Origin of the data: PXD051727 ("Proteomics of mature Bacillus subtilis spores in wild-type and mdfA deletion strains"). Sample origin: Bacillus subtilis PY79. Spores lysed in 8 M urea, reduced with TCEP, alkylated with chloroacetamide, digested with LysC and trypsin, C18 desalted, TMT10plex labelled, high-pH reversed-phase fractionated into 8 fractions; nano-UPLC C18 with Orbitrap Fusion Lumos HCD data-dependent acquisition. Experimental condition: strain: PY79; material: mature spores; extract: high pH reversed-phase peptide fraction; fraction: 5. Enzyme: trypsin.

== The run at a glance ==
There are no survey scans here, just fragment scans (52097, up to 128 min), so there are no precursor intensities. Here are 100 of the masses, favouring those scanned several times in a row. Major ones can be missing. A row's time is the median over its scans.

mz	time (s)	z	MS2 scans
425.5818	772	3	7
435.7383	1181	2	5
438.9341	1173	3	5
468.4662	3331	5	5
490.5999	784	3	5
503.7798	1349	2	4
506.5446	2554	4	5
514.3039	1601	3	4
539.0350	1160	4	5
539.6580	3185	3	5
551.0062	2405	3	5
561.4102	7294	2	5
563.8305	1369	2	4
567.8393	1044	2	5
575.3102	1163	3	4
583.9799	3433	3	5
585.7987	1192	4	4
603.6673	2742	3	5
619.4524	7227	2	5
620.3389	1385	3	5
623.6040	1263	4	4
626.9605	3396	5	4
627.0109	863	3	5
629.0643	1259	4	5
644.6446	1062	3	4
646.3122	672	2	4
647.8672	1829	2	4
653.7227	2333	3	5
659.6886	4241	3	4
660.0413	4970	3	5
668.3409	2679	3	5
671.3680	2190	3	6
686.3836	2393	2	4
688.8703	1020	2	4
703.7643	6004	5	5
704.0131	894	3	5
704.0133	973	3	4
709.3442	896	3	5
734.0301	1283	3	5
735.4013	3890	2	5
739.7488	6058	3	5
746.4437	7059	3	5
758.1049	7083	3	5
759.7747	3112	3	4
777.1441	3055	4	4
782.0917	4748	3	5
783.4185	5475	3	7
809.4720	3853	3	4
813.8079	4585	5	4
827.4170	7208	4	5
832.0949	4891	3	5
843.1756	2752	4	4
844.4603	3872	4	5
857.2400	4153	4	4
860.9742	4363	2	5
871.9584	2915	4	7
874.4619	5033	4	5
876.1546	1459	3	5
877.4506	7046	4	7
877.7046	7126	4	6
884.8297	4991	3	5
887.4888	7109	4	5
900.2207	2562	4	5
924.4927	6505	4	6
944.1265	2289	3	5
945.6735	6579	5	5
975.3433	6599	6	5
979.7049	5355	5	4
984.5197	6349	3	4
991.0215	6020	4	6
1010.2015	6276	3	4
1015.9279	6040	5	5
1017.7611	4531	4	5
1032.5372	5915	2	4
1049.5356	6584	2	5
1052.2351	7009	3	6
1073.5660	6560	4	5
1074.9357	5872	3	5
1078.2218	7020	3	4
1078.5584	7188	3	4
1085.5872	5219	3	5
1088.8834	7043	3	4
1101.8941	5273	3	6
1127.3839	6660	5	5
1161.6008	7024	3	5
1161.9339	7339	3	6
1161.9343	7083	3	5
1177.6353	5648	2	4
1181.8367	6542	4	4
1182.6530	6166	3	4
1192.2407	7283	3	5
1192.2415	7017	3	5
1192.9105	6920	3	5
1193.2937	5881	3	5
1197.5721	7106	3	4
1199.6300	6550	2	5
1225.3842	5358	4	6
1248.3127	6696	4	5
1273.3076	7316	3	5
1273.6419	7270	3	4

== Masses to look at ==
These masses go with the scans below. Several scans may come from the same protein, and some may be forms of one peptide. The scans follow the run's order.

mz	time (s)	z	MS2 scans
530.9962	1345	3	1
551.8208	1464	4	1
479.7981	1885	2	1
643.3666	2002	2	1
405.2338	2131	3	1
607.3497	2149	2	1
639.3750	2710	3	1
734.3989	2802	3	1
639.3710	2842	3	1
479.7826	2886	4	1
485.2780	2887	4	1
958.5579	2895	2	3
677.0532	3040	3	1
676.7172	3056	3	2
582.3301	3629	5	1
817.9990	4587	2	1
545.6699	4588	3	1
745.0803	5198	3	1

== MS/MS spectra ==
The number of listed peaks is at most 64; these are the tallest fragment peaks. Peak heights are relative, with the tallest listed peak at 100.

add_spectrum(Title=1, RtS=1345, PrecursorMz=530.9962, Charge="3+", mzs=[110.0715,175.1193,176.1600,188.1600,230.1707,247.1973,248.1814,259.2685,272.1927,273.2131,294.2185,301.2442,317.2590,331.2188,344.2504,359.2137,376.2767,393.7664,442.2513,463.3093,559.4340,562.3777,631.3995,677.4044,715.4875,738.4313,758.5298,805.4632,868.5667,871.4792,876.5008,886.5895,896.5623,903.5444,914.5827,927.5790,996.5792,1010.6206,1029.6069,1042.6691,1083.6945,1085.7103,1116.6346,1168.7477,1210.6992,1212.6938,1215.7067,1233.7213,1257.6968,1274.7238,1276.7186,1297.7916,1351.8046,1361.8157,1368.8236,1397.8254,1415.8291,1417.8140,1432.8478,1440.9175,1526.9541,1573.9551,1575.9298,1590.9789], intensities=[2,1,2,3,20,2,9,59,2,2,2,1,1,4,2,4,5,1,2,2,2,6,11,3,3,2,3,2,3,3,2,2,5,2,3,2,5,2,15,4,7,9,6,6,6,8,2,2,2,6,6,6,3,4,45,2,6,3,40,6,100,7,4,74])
What each peak is: y1 +K(+229.16) at 376.2767, y3 +SV at 562.3777, y4 +D at 677.4044, y5 +Q at 805.4632, y6 +A at 876.5008, b1^2+ +(+229.16)-K(+229.16) at 294.2185, b2 +Q at 715.4875, b3^2+ +A at 393.7664, b4 +Q at 914.5827, b5 +D at 1029.6069, b6 +S at 1116.6346, b7 +V at 1215.7067, a1 at 559.4340, a3 at 758.5298, a4 at 886.5895, p at 1590.9789, whole tag at 230.1707
Best hit: (+229.16)-K(+229.16)QAQDSVK(+229.16) (confidence 0.90)

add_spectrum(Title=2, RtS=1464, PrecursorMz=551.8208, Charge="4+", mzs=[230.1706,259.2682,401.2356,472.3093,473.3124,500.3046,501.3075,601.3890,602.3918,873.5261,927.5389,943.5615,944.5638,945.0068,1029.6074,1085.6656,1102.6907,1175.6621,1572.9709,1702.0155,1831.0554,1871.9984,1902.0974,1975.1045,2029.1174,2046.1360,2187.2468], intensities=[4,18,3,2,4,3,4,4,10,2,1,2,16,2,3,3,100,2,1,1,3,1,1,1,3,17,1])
What each peak is: y8 at 1175.6621, b5 at 1029.6074, b8 +SVK(+229.16) at 1572.9709, b9 +E at 1702.0155, b10 +E at 1831.0554, b11 +A at 1902.0974, whole tag at 230.1706
Best hit: (+229.16)-K(+229.16)QAQDSVK(+229.16)EEAQR (confidence 0.90)

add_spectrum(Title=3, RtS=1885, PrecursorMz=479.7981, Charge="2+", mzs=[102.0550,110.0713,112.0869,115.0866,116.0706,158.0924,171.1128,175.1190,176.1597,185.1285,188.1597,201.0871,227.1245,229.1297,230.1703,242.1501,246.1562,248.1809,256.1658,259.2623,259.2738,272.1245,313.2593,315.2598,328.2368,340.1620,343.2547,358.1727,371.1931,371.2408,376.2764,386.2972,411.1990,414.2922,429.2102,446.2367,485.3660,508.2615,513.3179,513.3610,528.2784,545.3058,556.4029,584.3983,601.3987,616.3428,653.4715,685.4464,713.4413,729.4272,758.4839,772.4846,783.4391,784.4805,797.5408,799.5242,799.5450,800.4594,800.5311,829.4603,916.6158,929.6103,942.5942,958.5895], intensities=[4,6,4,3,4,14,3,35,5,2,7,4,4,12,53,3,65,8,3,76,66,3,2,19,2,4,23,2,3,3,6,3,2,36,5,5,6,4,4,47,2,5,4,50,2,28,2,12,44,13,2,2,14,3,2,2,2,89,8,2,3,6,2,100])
What each peak is: y1 +R at 175.1190, y2 +A at 246.1562, y4 +AE at 446.2367, y5 +V at 545.3058, y6 +A at 616.3428, b1 +(+229.16)-I at 343.2547, b2 +A at 414.2922, b3 +V at 513.3610, b4 +A at 584.3983, b5 +E at 713.4413, b6 +A at 784.4805, y1-NH3 at 158.0924, y2-NH3 at 229.1297, y3-NH3 at 358.1727, y4-NH3 at 429.2102, y5-NH3 at 528.2784, a1 at 315.2598, a2 at 386.2972, a3 at 485.3660, a4 at 556.4029, a5 at 685.4464, p at 958.5895, internal AV at 171.1128, internal AE at 201.0871, internal AVA at 242.1501, internal AEA at 272.1245, internal AVAE at 371.1931, imm E at 102.0550, imm R-NH3 at 112.0869, whole tag at 230.1703
Best hit: (+229.16)-IAVAEAR (confidence 0.99)

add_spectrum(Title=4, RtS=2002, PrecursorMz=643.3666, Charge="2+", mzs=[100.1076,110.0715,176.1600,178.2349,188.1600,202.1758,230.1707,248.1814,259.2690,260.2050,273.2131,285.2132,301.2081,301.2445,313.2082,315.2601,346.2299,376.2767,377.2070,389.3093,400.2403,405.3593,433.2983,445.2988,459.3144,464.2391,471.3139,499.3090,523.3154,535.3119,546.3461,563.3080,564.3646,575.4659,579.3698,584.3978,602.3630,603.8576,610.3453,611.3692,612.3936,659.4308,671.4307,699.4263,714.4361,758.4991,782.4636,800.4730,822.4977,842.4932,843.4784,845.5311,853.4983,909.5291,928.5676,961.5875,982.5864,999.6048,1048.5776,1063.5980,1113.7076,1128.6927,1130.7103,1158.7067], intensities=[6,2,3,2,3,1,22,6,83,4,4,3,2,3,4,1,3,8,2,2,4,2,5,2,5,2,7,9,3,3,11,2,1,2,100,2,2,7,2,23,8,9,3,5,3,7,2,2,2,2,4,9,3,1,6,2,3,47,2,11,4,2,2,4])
What each peak is: y1 +K(+229.16) at 376.2767, y2 +M(+15.99) at 523.3154, y3 +S at 610.3453, y5 +VI at 822.4977, y6 +S at 909.5291, b1 +(+229.16)-M(+15.99) at 377.2070, b2 +S at 464.2391, b3 +V at 563.3080, y2-CH4SO at 459.3144, y3-CH4SO at 546.3461, y4-CH4SO at 659.4308, y5-CH4SO at 758.4991, y6-CH4SO at 845.5311, b2-CH4SO at 400.2403, b3-CH4SO at 499.3090, b4-CH4SO at 612.3936, b5-CH4SO at 699.4263, a3 at 535.3119, p-CH4SO^2+ at 611.3692, whole tag at 230.1707
Best hit: (+229.16)-M(+15.99)SVISM(+15.99)K(+229.16) (confidence 0.90)

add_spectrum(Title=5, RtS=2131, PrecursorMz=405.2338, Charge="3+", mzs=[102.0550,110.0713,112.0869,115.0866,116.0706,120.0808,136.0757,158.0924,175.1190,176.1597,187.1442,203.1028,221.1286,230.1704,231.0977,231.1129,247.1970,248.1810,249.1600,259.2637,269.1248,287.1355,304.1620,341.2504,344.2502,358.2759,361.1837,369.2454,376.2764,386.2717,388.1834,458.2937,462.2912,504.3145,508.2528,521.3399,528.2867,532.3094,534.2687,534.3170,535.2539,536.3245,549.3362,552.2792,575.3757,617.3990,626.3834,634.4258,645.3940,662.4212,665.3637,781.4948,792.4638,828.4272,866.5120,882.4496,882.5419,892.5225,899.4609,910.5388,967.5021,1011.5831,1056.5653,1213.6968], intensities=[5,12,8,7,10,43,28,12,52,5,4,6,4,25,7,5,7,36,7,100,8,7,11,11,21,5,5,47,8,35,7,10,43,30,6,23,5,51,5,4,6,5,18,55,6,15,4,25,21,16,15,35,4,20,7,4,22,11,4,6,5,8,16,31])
What each peak is: y1 +R at 175.1190, y2 +E at 304.1620, y4 +FT at 552.2792, y5 +I at 665.3637, y6 +Y at 828.4272, b1 +(+229.16)-R at 386.2717, b2 +Y at 549.3362, b3 +I at 662.4212, b5 +FT at 910.5388, y1-NH3 at 158.0924, y2-NH3 at 287.1355, y3-NH3 at 388.1834, y4-H2O at 534.2687, y4-NH3 at 535.2539, b2-NH3 at 532.3094, b3-NH3 at 645.3940, b4-NH3 at 792.4638, b5-H2O at 892.5225, a1 at 358.2759, a2 at 521.3399, a3 at 634.4258, a5 at 882.5419, p at 1213.6968, internal TE-CO at 203.1028, internal TE at 231.0977, imm E at 102.0550, imm R-NH3 at 112.0869, imm F at 120.0808, imm Y at 136.0757, whole tag at 230.1704
Best hit: (+229.16)-RYIFTER (confidence 0.99)

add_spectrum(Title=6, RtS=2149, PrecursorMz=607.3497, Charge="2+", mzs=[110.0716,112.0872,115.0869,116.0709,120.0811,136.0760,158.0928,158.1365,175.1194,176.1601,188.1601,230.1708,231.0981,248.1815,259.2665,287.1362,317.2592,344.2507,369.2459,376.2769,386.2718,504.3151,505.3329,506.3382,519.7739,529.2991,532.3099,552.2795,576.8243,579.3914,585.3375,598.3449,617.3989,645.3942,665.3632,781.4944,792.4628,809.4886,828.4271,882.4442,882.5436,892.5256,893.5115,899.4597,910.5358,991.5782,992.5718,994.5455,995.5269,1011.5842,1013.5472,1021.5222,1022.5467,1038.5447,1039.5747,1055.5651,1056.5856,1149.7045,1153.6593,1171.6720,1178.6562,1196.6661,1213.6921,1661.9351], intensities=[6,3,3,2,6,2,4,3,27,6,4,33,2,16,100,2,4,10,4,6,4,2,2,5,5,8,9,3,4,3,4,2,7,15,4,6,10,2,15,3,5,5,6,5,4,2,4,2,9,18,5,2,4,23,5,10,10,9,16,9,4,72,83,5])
The same neutral mass as scan 5, in a different charge state and at about the same time. Shared peaks include scan 5's b1, b5, y1, y4, y5 and y6.
What each peak is: y1 +R at 175.1194, y4 +FTE at 552.2795, y5 +I at 665.3632, y6 +Y at 828.4271, b1 +(+229.16)-R at 386.2718, b4 +YIF at 809.4886, b5 +T at 910.5358, b6 +E at 1039.5747, y1-NH3 at 158.0928, y2-NH3 at 287.1362, b2-NH3 at 532.3099, b3-NH3 at 645.3942, b4-NH3 at 792.4628, b5-H2O at 892.5256, b5-NH3 at 893.5115, b6-NH3 at 1022.5467, a4 at 781.4944, a5 at 882.5436, a6 at 1011.5842, p-H2O^2+ at 598.3449, p at 1213.6921, imm R-NH3 at 112.0872, imm F at 120.0811, imm Y at 136.0760, whole tag at 230.1708
Best hit: (+229.16)-RYIFTER (confidence 0.99)

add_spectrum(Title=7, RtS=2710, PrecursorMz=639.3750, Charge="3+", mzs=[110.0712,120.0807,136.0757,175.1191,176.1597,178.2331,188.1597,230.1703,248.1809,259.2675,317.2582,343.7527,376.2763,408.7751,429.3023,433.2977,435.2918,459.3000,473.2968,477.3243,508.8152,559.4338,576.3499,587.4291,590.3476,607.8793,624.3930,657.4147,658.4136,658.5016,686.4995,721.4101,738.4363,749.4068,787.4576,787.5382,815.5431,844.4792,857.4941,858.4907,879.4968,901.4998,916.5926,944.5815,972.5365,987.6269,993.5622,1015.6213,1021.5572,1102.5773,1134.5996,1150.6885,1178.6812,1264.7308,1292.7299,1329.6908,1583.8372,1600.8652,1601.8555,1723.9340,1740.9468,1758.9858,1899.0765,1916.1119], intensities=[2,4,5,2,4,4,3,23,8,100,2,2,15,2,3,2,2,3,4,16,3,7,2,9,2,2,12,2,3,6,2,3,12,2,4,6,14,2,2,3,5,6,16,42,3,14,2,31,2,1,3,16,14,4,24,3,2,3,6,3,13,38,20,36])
What each peak is: y1 +K(+229.16) at 376.2763, y2 +T at 477.3243, y3 +F at 624.3930, y4 +N at 738.4363, y5 +Y at 901.4998, y6 +A at 972.5365, y9 +VEE at 1329.6908, b1 +(+229.16)-K(+229.16) at 587.4291, b2 +V at 686.4995, b2^2+ at 343.7527, b3 +E at 815.5431, b4 +E at 944.5815, b5 +A at 1015.6213, b6 +Y at 1178.6812, b7 +N at 1292.7299, y4-NH3 at 721.4101, a1 at 559.4338, a2 at 658.5016, a3 at 787.5382, a4 at 916.5926, a5 at 987.6269, a6 at 1150.6885, a7 at 1264.7308, p at 1916.1119, imm F at 120.0807, imm Y at 136.0757, whole tag at 230.1703
Best hit: (+229.16)-K(+229.16)VEEAYNFTK(+229.16) (confidence 0.99)

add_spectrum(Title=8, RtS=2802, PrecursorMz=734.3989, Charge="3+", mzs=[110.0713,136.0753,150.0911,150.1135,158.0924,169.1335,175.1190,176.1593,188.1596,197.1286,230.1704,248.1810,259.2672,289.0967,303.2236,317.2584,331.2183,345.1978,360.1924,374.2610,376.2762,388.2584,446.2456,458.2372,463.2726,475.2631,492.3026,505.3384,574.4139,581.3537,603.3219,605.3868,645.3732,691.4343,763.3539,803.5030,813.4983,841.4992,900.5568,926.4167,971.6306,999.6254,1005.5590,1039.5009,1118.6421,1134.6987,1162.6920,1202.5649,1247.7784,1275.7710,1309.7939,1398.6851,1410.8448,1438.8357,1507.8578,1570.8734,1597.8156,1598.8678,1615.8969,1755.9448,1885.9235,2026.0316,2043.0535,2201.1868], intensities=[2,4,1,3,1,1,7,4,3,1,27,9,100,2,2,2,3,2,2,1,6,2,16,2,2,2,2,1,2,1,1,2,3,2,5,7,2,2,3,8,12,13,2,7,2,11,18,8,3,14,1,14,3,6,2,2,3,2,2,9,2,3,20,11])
What each peak is: y1 +R at 175.1190, y4 +NSV at 475.2631, y5 +Q at 603.3219, y6 +C(+57.02) at 763.3539, y7 +Y at 926.4167, y8 +L at 1039.5009, y9 +Y at 1202.5649, y11 +PV at 1398.6851, y12 +K(+229.16) at 1755.9448, b1 +(+229.16)-T at 331.2183, b2 +D at 446.2456, b3 +K(+229.16) at 803.5030, b4 +P at 900.5568, b5 +V at 999.6254, b6 +Y at 1162.6920, b7 +L at 1275.7710, b8 +Y at 1438.8357, b9 +C(+57.02) at 1598.8678, y1-NH3 at 158.0924, y4-NH3 at 458.2372, a1 at 303.2236, a5 at 971.6306, a6 at 1134.6987, a7 at 1247.7784, a8 at 1410.8448, a9 at 1570.8734, p at 2201.1868, internal PVY at 360.1924, imm Y at 136.0753, whole tag at 230.1704
Best hit: (+229.16)-TDK(+229.16)PVYLYC(+57.02)QNSVR (confidence 0.99)

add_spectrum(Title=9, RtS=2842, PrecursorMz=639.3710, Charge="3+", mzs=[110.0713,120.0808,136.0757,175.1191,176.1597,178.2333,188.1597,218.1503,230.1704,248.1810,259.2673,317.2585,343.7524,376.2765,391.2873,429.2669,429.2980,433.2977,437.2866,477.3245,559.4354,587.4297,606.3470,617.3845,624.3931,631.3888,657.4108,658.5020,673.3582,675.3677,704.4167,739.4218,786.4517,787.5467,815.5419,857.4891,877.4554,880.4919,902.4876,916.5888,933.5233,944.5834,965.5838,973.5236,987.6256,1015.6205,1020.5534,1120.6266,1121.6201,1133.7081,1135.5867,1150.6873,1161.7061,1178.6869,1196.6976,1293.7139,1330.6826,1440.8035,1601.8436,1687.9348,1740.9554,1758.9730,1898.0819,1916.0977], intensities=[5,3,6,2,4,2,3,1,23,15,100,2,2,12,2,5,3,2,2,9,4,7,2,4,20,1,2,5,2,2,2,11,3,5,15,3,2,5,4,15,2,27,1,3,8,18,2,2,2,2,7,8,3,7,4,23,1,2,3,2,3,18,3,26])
The same precursor as scan 7, but 2 min later. The peaks in common include that scan's b2^2+, b3, b4, b5, b6, y1, y2 and y3.
What each peak is: y1 +K(+229.16) at 376.2765, y2 +T at 477.3245, y3 +F at 624.3931, b1 +(+229.16)-K(+229.16) at 587.4297, b2^2+ +V at 343.7524, b3 +E at 815.5419, b4 +E at 944.5834, b5 +A at 1015.6205, b6 +Y at 1178.6869, a1 at 559.4354, a2 at 658.5020, a3 at 787.5467, a4 at 916.5888, a5 at 987.6256, a6 at 1150.6873, imm F at 120.0808, imm Y at 136.0757, whole tag at 230.1704
Best hit: (+229.16)-K(+229.16)VEEAYNFTK(+229.16) (confidence 0.90)

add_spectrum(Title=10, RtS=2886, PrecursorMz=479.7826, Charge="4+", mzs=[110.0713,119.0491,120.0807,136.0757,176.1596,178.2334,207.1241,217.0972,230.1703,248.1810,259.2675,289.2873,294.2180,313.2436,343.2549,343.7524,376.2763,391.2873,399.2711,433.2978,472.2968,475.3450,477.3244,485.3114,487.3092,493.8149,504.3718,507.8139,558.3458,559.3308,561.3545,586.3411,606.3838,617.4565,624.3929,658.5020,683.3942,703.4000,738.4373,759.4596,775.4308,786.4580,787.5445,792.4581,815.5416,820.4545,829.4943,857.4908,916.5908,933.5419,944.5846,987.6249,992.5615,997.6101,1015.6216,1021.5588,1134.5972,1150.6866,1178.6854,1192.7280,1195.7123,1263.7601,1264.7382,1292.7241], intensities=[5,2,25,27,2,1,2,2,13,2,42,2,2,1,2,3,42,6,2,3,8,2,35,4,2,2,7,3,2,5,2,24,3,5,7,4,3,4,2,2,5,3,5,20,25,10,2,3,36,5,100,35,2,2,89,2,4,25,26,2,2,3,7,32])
Same neutral mass as scan 7, in a different charge state, but 3 min later. Shared peaks include that scan's b4, b5, b6, b7, y1, y2, y3 and y4.
What each peak is: y1 +K(+229.16) at 376.2763, y2 +T at 477.3244, y3 +F at 624.3929, y4 +N at 738.4373, b1^2+ +(+229.16)-K(+229.16) at 294.2180, b2^2+ +V at 343.7524, b3 +E at 815.5416, b4 +E at 944.5846, b5 +A at 1015.6216, b6 +Y at 1178.6854, b7 +N at 1292.7241, y3-H2O at 606.3838, b3-H2O^2+ at 399.2711, b5-H2O at 997.6101, a2 at 658.5020, a3 at 787.5445, a4 at 916.5908, a5 at 987.6249, a6 at 1150.6866, a7 at 1264.7382, imm F at 120.0807, imm Y at 136.0757, whole tag at 230.1703
Best hit: (+229.16)-K(+229.16)VEEAYNFTK(+229.16) (confidence 0.99)

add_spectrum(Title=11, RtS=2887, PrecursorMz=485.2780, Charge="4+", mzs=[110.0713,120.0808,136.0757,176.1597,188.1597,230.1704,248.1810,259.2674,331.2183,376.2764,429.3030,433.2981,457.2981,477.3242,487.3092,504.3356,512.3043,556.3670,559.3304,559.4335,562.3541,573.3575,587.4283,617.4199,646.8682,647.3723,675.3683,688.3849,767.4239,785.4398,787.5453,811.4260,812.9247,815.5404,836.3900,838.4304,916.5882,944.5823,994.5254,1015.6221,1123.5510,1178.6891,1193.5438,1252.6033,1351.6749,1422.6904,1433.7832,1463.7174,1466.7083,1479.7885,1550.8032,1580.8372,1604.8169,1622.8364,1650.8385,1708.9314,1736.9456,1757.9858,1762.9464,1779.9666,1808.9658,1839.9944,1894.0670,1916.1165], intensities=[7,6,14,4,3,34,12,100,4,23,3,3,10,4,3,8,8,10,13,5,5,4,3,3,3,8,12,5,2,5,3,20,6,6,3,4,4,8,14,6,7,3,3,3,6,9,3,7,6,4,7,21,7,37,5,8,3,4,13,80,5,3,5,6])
What each peak is: no assignments
Best hit: none found

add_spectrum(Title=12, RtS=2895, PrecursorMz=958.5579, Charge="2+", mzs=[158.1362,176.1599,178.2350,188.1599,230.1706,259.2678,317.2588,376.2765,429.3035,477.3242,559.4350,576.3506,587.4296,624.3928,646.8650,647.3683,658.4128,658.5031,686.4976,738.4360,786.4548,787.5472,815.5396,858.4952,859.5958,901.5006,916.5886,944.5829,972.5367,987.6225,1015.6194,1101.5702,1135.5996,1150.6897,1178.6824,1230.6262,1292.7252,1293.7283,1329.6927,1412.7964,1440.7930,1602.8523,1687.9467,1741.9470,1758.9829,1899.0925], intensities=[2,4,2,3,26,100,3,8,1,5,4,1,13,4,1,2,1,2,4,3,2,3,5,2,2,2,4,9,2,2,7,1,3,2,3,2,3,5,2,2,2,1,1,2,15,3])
Same neutral mass as scan 10, in a different charge state and at about the same time. Recurring here: scan 10's b4, b5, b6, b7, y1, y2, y3 and y4.
What each peak is: y1 +K(+229.16) at 376.2765, y2 +T at 477.3242, y3 +F at 624.3928, y4 +N at 738.4360, y5 +Y at 901.5006, y6 +A at 972.5367, y7 +E at 1101.5702, y8 +E at 1230.6262, y9 +V at 1329.6927, b1 +(+229.16)-K(+229.16) at 587.4296, b2 +V at 686.4976, b3 +E at 815.5396, b4 +E at 944.5829, b5 +A at 1015.6194, b6 +Y at 1178.6824, b7 +N at 1292.7252, b7^2+ at 646.8650, a1 at 559.4350, a2 at 658.5031, a3 at 787.5472, a4 at 916.5886, a5 at 987.6225, a6 at 1150.6897, whole tag at 230.1706, b7 isotope at 1293.7283
Best hit: (+229.16)-K(+229.16)VEEAYNFTK(+229.16) (confidence 0.99)

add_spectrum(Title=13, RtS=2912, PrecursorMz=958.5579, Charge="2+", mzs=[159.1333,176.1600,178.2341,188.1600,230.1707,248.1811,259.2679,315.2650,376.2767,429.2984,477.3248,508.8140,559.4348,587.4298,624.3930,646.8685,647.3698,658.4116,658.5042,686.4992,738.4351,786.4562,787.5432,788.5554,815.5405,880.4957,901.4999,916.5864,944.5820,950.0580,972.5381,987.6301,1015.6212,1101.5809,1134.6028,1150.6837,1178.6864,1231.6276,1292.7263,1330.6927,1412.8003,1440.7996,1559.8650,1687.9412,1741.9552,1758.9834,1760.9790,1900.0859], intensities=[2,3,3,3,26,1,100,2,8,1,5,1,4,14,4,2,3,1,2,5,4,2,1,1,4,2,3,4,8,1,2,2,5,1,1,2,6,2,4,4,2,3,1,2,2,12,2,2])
Same precursor as scan 12 and at about the same time. The peaks in common include that scan's b7^2+, y1, y2, y3, y4, y5, y6 and y7.
What each peak is: y1 +K(+229.16) at 376.2767, y2 +T at 477.3248, y3 +F at 624.3930, y4 +N at 738.4351, y5 +Y at 901.4999, y6 +A at 972.5381, y7 +E at 1101.5809, b1 +(+229.16)-K(+229.16) at 587.4298, b2 +V at 686.4992, b3 +E at 815.5405, b4 +E at 944.5820, b5 +A at 1015.6212, b6 +Y at 1178.6864, b7 +N at 1292.7263, b7^2+ at 646.8685, a1 at 559.4348, a2 at 658.5042, a3 at 787.5432, a4 at 916.5864, a5 at 987.6301, a6 at 1150.6837, whole tag at 230.1707
Best hit: (+229.16)-K(+229.16)VEEAYNFTK(+229.16) (confidence 0.99)

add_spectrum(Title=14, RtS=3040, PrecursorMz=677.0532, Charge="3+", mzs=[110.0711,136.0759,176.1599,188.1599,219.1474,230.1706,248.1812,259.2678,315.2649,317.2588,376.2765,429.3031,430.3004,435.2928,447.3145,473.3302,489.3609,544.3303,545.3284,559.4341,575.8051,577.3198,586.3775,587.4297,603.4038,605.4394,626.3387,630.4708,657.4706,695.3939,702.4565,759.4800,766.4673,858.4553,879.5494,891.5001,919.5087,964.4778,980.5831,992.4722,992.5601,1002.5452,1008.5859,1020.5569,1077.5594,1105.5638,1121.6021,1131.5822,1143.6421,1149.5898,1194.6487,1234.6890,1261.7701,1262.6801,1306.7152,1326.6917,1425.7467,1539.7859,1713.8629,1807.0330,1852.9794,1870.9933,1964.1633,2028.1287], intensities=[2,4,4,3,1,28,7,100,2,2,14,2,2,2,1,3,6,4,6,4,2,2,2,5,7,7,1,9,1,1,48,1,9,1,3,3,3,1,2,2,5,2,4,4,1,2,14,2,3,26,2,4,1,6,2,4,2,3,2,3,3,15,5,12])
What each peak is: y1 +K(+229.16) at 376.2765, y2 +L at 489.3609, y3 +N at 603.4038, y4 +Y at 766.4673, y5 +I at 879.5494, y6 +E at 1008.5859, y9 +GC(+57.02)T at 1326.6917, b1 +(+229.16)-K(+229.16) at 587.4297, b2 +N(+0.98) at 702.4565, b3 +G at 759.4800, b4 +C(+57.02) at 919.5087, b5 +T at 1020.5569, b6 +E at 1149.5898, b7 +I at 1262.6801, b8 +Y at 1425.7467, b9 +N at 1539.7859, y3-NH3 at 586.3775, y8-H2O^2+ at 626.3387, b5-H2O at 1002.5452, b6-H2O at 1131.5822, a1 at 559.4341, a5 at 992.5601, a6 at 1121.6021, a7 at 1234.6890, imm Y at 136.0759, whole tag at 230.1706
Best hit: (+229.16)-K(+229.16)N(+0.98)GC(+57.02)TEIYNLK(+229.16) via the M+1 peak (confidence 0.90)

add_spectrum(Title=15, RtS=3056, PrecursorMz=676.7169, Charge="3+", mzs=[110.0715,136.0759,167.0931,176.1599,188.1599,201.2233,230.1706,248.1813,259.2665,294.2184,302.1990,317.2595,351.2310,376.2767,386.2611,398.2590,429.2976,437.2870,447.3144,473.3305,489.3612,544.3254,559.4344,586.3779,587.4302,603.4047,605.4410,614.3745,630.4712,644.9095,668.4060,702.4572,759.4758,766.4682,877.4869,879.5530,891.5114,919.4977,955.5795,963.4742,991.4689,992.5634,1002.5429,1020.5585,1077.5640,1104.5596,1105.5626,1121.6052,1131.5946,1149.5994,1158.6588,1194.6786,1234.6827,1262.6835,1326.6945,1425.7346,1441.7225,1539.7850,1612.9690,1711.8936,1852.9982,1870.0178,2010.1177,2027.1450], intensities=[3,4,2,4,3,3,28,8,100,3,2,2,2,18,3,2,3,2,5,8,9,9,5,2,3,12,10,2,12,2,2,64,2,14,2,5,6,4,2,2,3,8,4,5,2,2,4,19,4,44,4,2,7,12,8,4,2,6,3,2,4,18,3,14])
What each peak is: y1 +K(+229.16) at 376.2767, y2 +L at 489.3612, y3 +N at 603.4047, y4 +Y at 766.4682, y5 +I at 879.5530, y9 at 1326.6945, y10 +N(+0.98) at 1441.7225, b1 +(+229.16)-K(+229.16) at 587.4302, b1^2+ at 294.2184, b2 +N(+0.98) at 702.4572, b3 +G at 759.4758, b5 +C(+57.02)T at 1020.5585, b6 +E at 1149.5994, b7 +I at 1262.6835, b9 +YN at 1539.7850, y3-NH3 at 586.3779, b5-H2O at 1002.5429, b6-H2O at 1131.5946, a1 at 559.4344, a5 at 992.5634, a6 at 1121.6052, a7 at 1234.6827, imm Y at 136.0759, whole tag at 230.1706
Best hit: (+229.16)-K(+229.16)N(+0.98)GC(+57.02)TEIYNLK(+229.16) (confidence 0.99)

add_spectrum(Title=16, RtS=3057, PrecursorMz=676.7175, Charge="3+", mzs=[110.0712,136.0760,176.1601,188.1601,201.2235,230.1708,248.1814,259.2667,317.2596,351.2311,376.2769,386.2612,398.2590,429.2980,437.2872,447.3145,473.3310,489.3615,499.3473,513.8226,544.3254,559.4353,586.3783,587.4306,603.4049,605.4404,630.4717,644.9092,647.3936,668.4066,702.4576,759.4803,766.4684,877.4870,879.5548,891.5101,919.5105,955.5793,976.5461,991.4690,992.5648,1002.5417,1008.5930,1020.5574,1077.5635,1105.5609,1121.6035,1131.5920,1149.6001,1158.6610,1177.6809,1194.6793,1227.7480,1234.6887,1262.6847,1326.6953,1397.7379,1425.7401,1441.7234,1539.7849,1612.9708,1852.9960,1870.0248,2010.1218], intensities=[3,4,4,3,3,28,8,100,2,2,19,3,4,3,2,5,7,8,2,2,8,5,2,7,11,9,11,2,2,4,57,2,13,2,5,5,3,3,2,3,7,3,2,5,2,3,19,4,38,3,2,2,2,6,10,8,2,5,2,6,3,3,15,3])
The same precursor as scan 15 and at about the same time. Shared peaks include scan 15's b9, y1, y2, y3, y4, y5, y9 and y10.
What each peak is: y1 +K(+229.16) at 376.2769, y2 +L at 489.3615, y3 +N at 603.4049, y4 +Y at 766.4684, y5 +I at 879.5548, y6 +E at 1008.5930, y9 +GC(+57.02)T at 1326.6953, y10 +N(+0.98) at 1441.7234, b1 +(+229.16)-K(+229.16) at 587.4306, b2 +N(+0.98) at 702.4576, b3 +G at 759.4803, b4 +C(+57.02) at 919.5105, b5 +T at 1020.5574, b6 +E at 1149.6001, b7 +I at 1262.6847, b8 +Y at 1425.7401, b9 +N at 1539.7849, y3-NH3 at 586.3783, b5-H2O at 1002.5417, b6-H2O at 1131.5920, a1 at 559.4353, a4 at 891.5101, a5 at 992.5648, a6 at 1121.6035, a7 at 1234.6887, imm Y at 136.0760, whole tag at 230.1708
Best hit: (+229.16)-K(+229.16)N(+0.98)GC(+57.02)TEIYNLK(+229.16) (confidence 0.99)

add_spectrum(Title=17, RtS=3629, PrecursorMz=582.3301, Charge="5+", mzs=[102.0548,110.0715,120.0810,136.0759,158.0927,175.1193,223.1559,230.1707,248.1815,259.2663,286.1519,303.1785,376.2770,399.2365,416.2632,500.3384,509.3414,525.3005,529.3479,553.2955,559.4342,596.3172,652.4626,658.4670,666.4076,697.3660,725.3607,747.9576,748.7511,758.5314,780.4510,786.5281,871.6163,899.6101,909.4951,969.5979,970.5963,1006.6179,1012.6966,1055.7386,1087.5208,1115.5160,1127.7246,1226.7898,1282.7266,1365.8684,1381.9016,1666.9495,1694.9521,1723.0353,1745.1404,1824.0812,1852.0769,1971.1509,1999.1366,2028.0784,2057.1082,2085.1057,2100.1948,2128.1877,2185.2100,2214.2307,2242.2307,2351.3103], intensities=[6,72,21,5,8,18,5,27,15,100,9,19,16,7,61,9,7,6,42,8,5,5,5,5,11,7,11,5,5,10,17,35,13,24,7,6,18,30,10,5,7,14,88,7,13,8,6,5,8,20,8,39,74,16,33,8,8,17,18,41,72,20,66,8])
What each peak is: y1 +R at 175.1193, y3 +GA at 303.1785, y4 +L at 416.2632, y5 +I at 529.3479, y6 +H at 666.4076, y8 +GG at 780.4510, y9 +E at 909.4951, b2 +(+229.16)-K(+229.16)A at 658.4670, b3 +Q at 786.5281, b4 +L at 899.6101, b5 +I at 1012.6966, b6 +D at 1127.7246, b7 +V at 1226.7898, b11 at 1723.0353, b12 +E at 1852.0769, b13 +F at 1999.1366, b14 +E at 2128.1877, b15 +G at 2185.2100, b16 +G at 2242.2307, y1-NH3 at 158.0927, y3-NH3 at 286.1519, y4-NH3 at 399.2365, b8-NH3 at 1365.8684, b9-NH3^2+ at 747.9576, a1 at 559.4342, a3 at 758.5314, a4 at 871.6163, a12 at 1824.0812, a13 at 1971.1509, a14 at 2100.1948, a16 at 2214.2307, imm E at 102.0548, imm H at 110.0715, imm F at 120.0810, whole tag at 230.1707
Best hit: (+229.16)-K(+229.16)AQLIDVREPNEFEGGHILGAR (confidence 0.99)

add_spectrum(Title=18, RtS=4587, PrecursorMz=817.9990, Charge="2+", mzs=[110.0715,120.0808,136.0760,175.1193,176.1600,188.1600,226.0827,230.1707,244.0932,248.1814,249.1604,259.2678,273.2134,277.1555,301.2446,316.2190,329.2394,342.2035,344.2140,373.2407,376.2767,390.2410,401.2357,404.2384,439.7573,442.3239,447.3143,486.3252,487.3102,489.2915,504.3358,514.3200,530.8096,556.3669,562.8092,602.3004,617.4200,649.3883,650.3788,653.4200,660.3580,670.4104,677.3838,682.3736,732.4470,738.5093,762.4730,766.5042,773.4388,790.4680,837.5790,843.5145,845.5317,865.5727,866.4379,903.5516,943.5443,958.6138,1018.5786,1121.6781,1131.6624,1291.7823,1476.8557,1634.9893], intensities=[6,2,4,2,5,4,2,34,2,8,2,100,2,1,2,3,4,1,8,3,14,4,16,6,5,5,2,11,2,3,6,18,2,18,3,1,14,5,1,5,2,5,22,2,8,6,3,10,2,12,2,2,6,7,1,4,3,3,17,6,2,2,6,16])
What each peak is: y1 +K(+229.16) at 376.2767, y2 +Q at 504.3358, y3 +L at 617.4200, y4 +D at 732.4470, y5 +I at 845.5317, y6 +I at 958.6138, y7 +Y at 1121.6781, y9 +GI at 1291.7823, b1 +(+229.16)-N at 344.2140, b2 +G at 401.2357, b3 +I at 514.3200, b4 +Y at 677.3838, b5 +I at 790.4680, b6 +I at 903.5516, b7 +D at 1018.5786, b8 +L at 1131.6624, y2-NH3 at 487.3102, b4-NH3 at 660.3580, b5-NH3 at 773.4388, a1 at 316.2190, a2 at 373.2407, a3 at 486.3252, a4 at 649.3883, a5 at 762.4730, p at 1634.9893, internal IID at 342.2035, internal IYI at 390.2410, imm Y at 136.0760, whole tag at 230.1707
Best hit: (+229.16)-NGIYIIDLQK(+229.16) (confidence 0.99)

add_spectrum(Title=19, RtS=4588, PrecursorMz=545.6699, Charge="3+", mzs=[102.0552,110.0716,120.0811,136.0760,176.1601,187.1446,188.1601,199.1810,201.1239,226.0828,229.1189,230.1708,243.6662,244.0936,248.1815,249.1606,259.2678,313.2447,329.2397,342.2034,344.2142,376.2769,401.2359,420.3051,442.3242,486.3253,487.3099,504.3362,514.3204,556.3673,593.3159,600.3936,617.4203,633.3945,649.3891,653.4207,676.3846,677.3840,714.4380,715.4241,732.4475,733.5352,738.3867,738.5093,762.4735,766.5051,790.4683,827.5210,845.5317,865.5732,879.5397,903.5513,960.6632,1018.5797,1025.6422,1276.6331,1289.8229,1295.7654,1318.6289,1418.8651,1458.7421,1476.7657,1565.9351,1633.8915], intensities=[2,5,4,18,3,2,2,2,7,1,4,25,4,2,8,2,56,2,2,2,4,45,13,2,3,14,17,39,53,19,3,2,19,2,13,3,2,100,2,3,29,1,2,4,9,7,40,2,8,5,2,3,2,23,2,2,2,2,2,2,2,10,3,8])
The same neutral mass as scan 18, in a different charge state and at about the same time. Shared peaks include scan 18's b5, b6, b7, y1, y2, y3, y4 and y5.
What each peak is: y1 +K(+229.16) at 376.2769, y2 +Q at 504.3362, y3 +L at 617.4203, y4 +D at 732.4475, y5 +I at 845.5317, b1 +(+229.16)-N at 344.2142, b2 +G at 401.2359, b3 +I at 514.3204, b4 +Y at 677.3840, b5 +I at 790.4683, b6 +I at 903.5513, b7 +D at 1018.5797, y2-NH3 at 487.3099, y3-NH3 at 600.3936, y4-H2O at 714.4380, y4-NH3 at 715.4241, y5-H2O at 827.5210, a3 at 486.3253, a4 at 649.3891, a5 at 762.4735, internal ID-CO at 201.1239, internal ID at 229.1189, internal IID at 342.2034, imm Y at 136.0760, whole tag at 230.1708
Best hit: (+229.16)-NGIYIIDLQK(+229.16) (confidence 0.99)

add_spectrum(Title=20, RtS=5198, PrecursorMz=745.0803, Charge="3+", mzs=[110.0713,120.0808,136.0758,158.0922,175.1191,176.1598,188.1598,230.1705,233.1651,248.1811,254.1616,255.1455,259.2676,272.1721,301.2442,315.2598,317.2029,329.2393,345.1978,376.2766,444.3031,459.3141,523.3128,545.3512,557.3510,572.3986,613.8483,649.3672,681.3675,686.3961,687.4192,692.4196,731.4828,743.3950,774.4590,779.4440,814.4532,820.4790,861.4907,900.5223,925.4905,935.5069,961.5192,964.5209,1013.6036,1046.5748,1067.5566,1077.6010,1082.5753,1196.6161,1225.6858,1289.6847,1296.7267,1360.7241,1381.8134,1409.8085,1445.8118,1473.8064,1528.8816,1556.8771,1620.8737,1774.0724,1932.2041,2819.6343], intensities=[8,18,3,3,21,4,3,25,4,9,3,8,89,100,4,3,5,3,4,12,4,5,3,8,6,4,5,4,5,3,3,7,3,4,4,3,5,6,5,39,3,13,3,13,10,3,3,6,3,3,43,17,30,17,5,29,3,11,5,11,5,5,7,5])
What each peak is: y1 +R at 175.1191, y2 +P at 272.1721, b1 +(+229.16)-D at 345.1978, b4 +M(+15.99)K(+229.16)D at 964.5209, b5 +L at 1077.6010, b7 +PD at 1289.6847, b8 +A at 1360.7241, b9 +L at 1473.8064, b10 +F at 1620.8737, y1-NH3 at 158.0922, y2-H2O at 254.1616, y2-NH3 at 255.1455, b4-CH4SO at 900.5223, b5-CH4SO at 1013.6036, b7-CH4SO at 1225.6858, b8-CH4SO at 1296.7267, b9-CH4SO at 1409.8085, b10-CH4SO at 1556.8771, a1 at 317.2029, a9 at 1445.8118, imm F at 120.0808, whole tag at 230.1705
Best hit: (+229.16)-DM(+15.99)K(+229.16)DLPDALFIIDPR (confidence 0.99)

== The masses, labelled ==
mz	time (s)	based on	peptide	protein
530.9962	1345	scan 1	(+229.16)-K(+229.16)QAQDSVK(+229.16)	rpsB
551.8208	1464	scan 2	(+229.16)-K(+229.16)QAQDSVK(+229.16)EEAQR	rpsB
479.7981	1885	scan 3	(+229.16)-IAVAEAR	rpsB
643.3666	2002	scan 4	(+229.16)-M(+15.99)SVISM(+15.99)K(+229.16)	rpsB
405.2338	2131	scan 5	(+229.16)-RYIFTER	rpsB
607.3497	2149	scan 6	(+229.16)-RYIFTER	rpsB
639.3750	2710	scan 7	(+229.16)-K(+229.16)VEEAYNFTK(+229.16)	rpsB
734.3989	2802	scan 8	(+229.16)-TDK(+229.16)PVYLYC(+57.02)QNSVR	yqhL
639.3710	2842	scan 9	(+229.16)-K(+229.16)VEEAYNFTK(+229.16)	rpsB
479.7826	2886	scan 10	(+229.16)-K(+229.16)VEEAYNFTK(+229.16)	rpsB
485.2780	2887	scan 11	unknown	-
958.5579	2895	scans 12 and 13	(+229.16)-K(+229.16)VEEAYNFTK(+229.16)	rpsB
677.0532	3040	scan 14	(+229.16)-K(+229.16)N(+0.98)GC(+57.02)TEIYNLK(+229.16) via the M+1 peak	yqhL
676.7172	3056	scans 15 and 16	(+229.16)-K(+229.16)N(+0.98)GC(+57.02)TEIYNLK(+229.16)	yqhL
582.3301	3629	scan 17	(+229.16)-K(+229.16)AQLIDVREPNEFEGGHILGAR	yqhL
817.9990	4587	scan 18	(+229.16)-NGIYIIDLQK(+229.16)	rpsB
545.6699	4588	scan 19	(+229.16)-NGIYIIDLQK(+229.16)	rpsB
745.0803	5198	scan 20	(+229.16)-DM(+15.99)K(+229.16)DLPDALFIIDPR	rpsB

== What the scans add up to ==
- Scans 1, 2, 3, 4, 5, 6, 7, 9, 10, 12, 13, 18, 19 and 20: 8 peptides of Small ribosomal subunit protein uS2 (rpsB, P21464). These scans cover residues 1-7, 29-45, 49-58, 74-86, 153-167 and 171-177 of its 246 residues.
- Scans 8, 14, 15, 16 and 17: 3 peptides of Uncharacterized protein YqhL (yqhL, P54510). These scans cover residues 42-63, 79-92 and 102-112 of its 126 residues.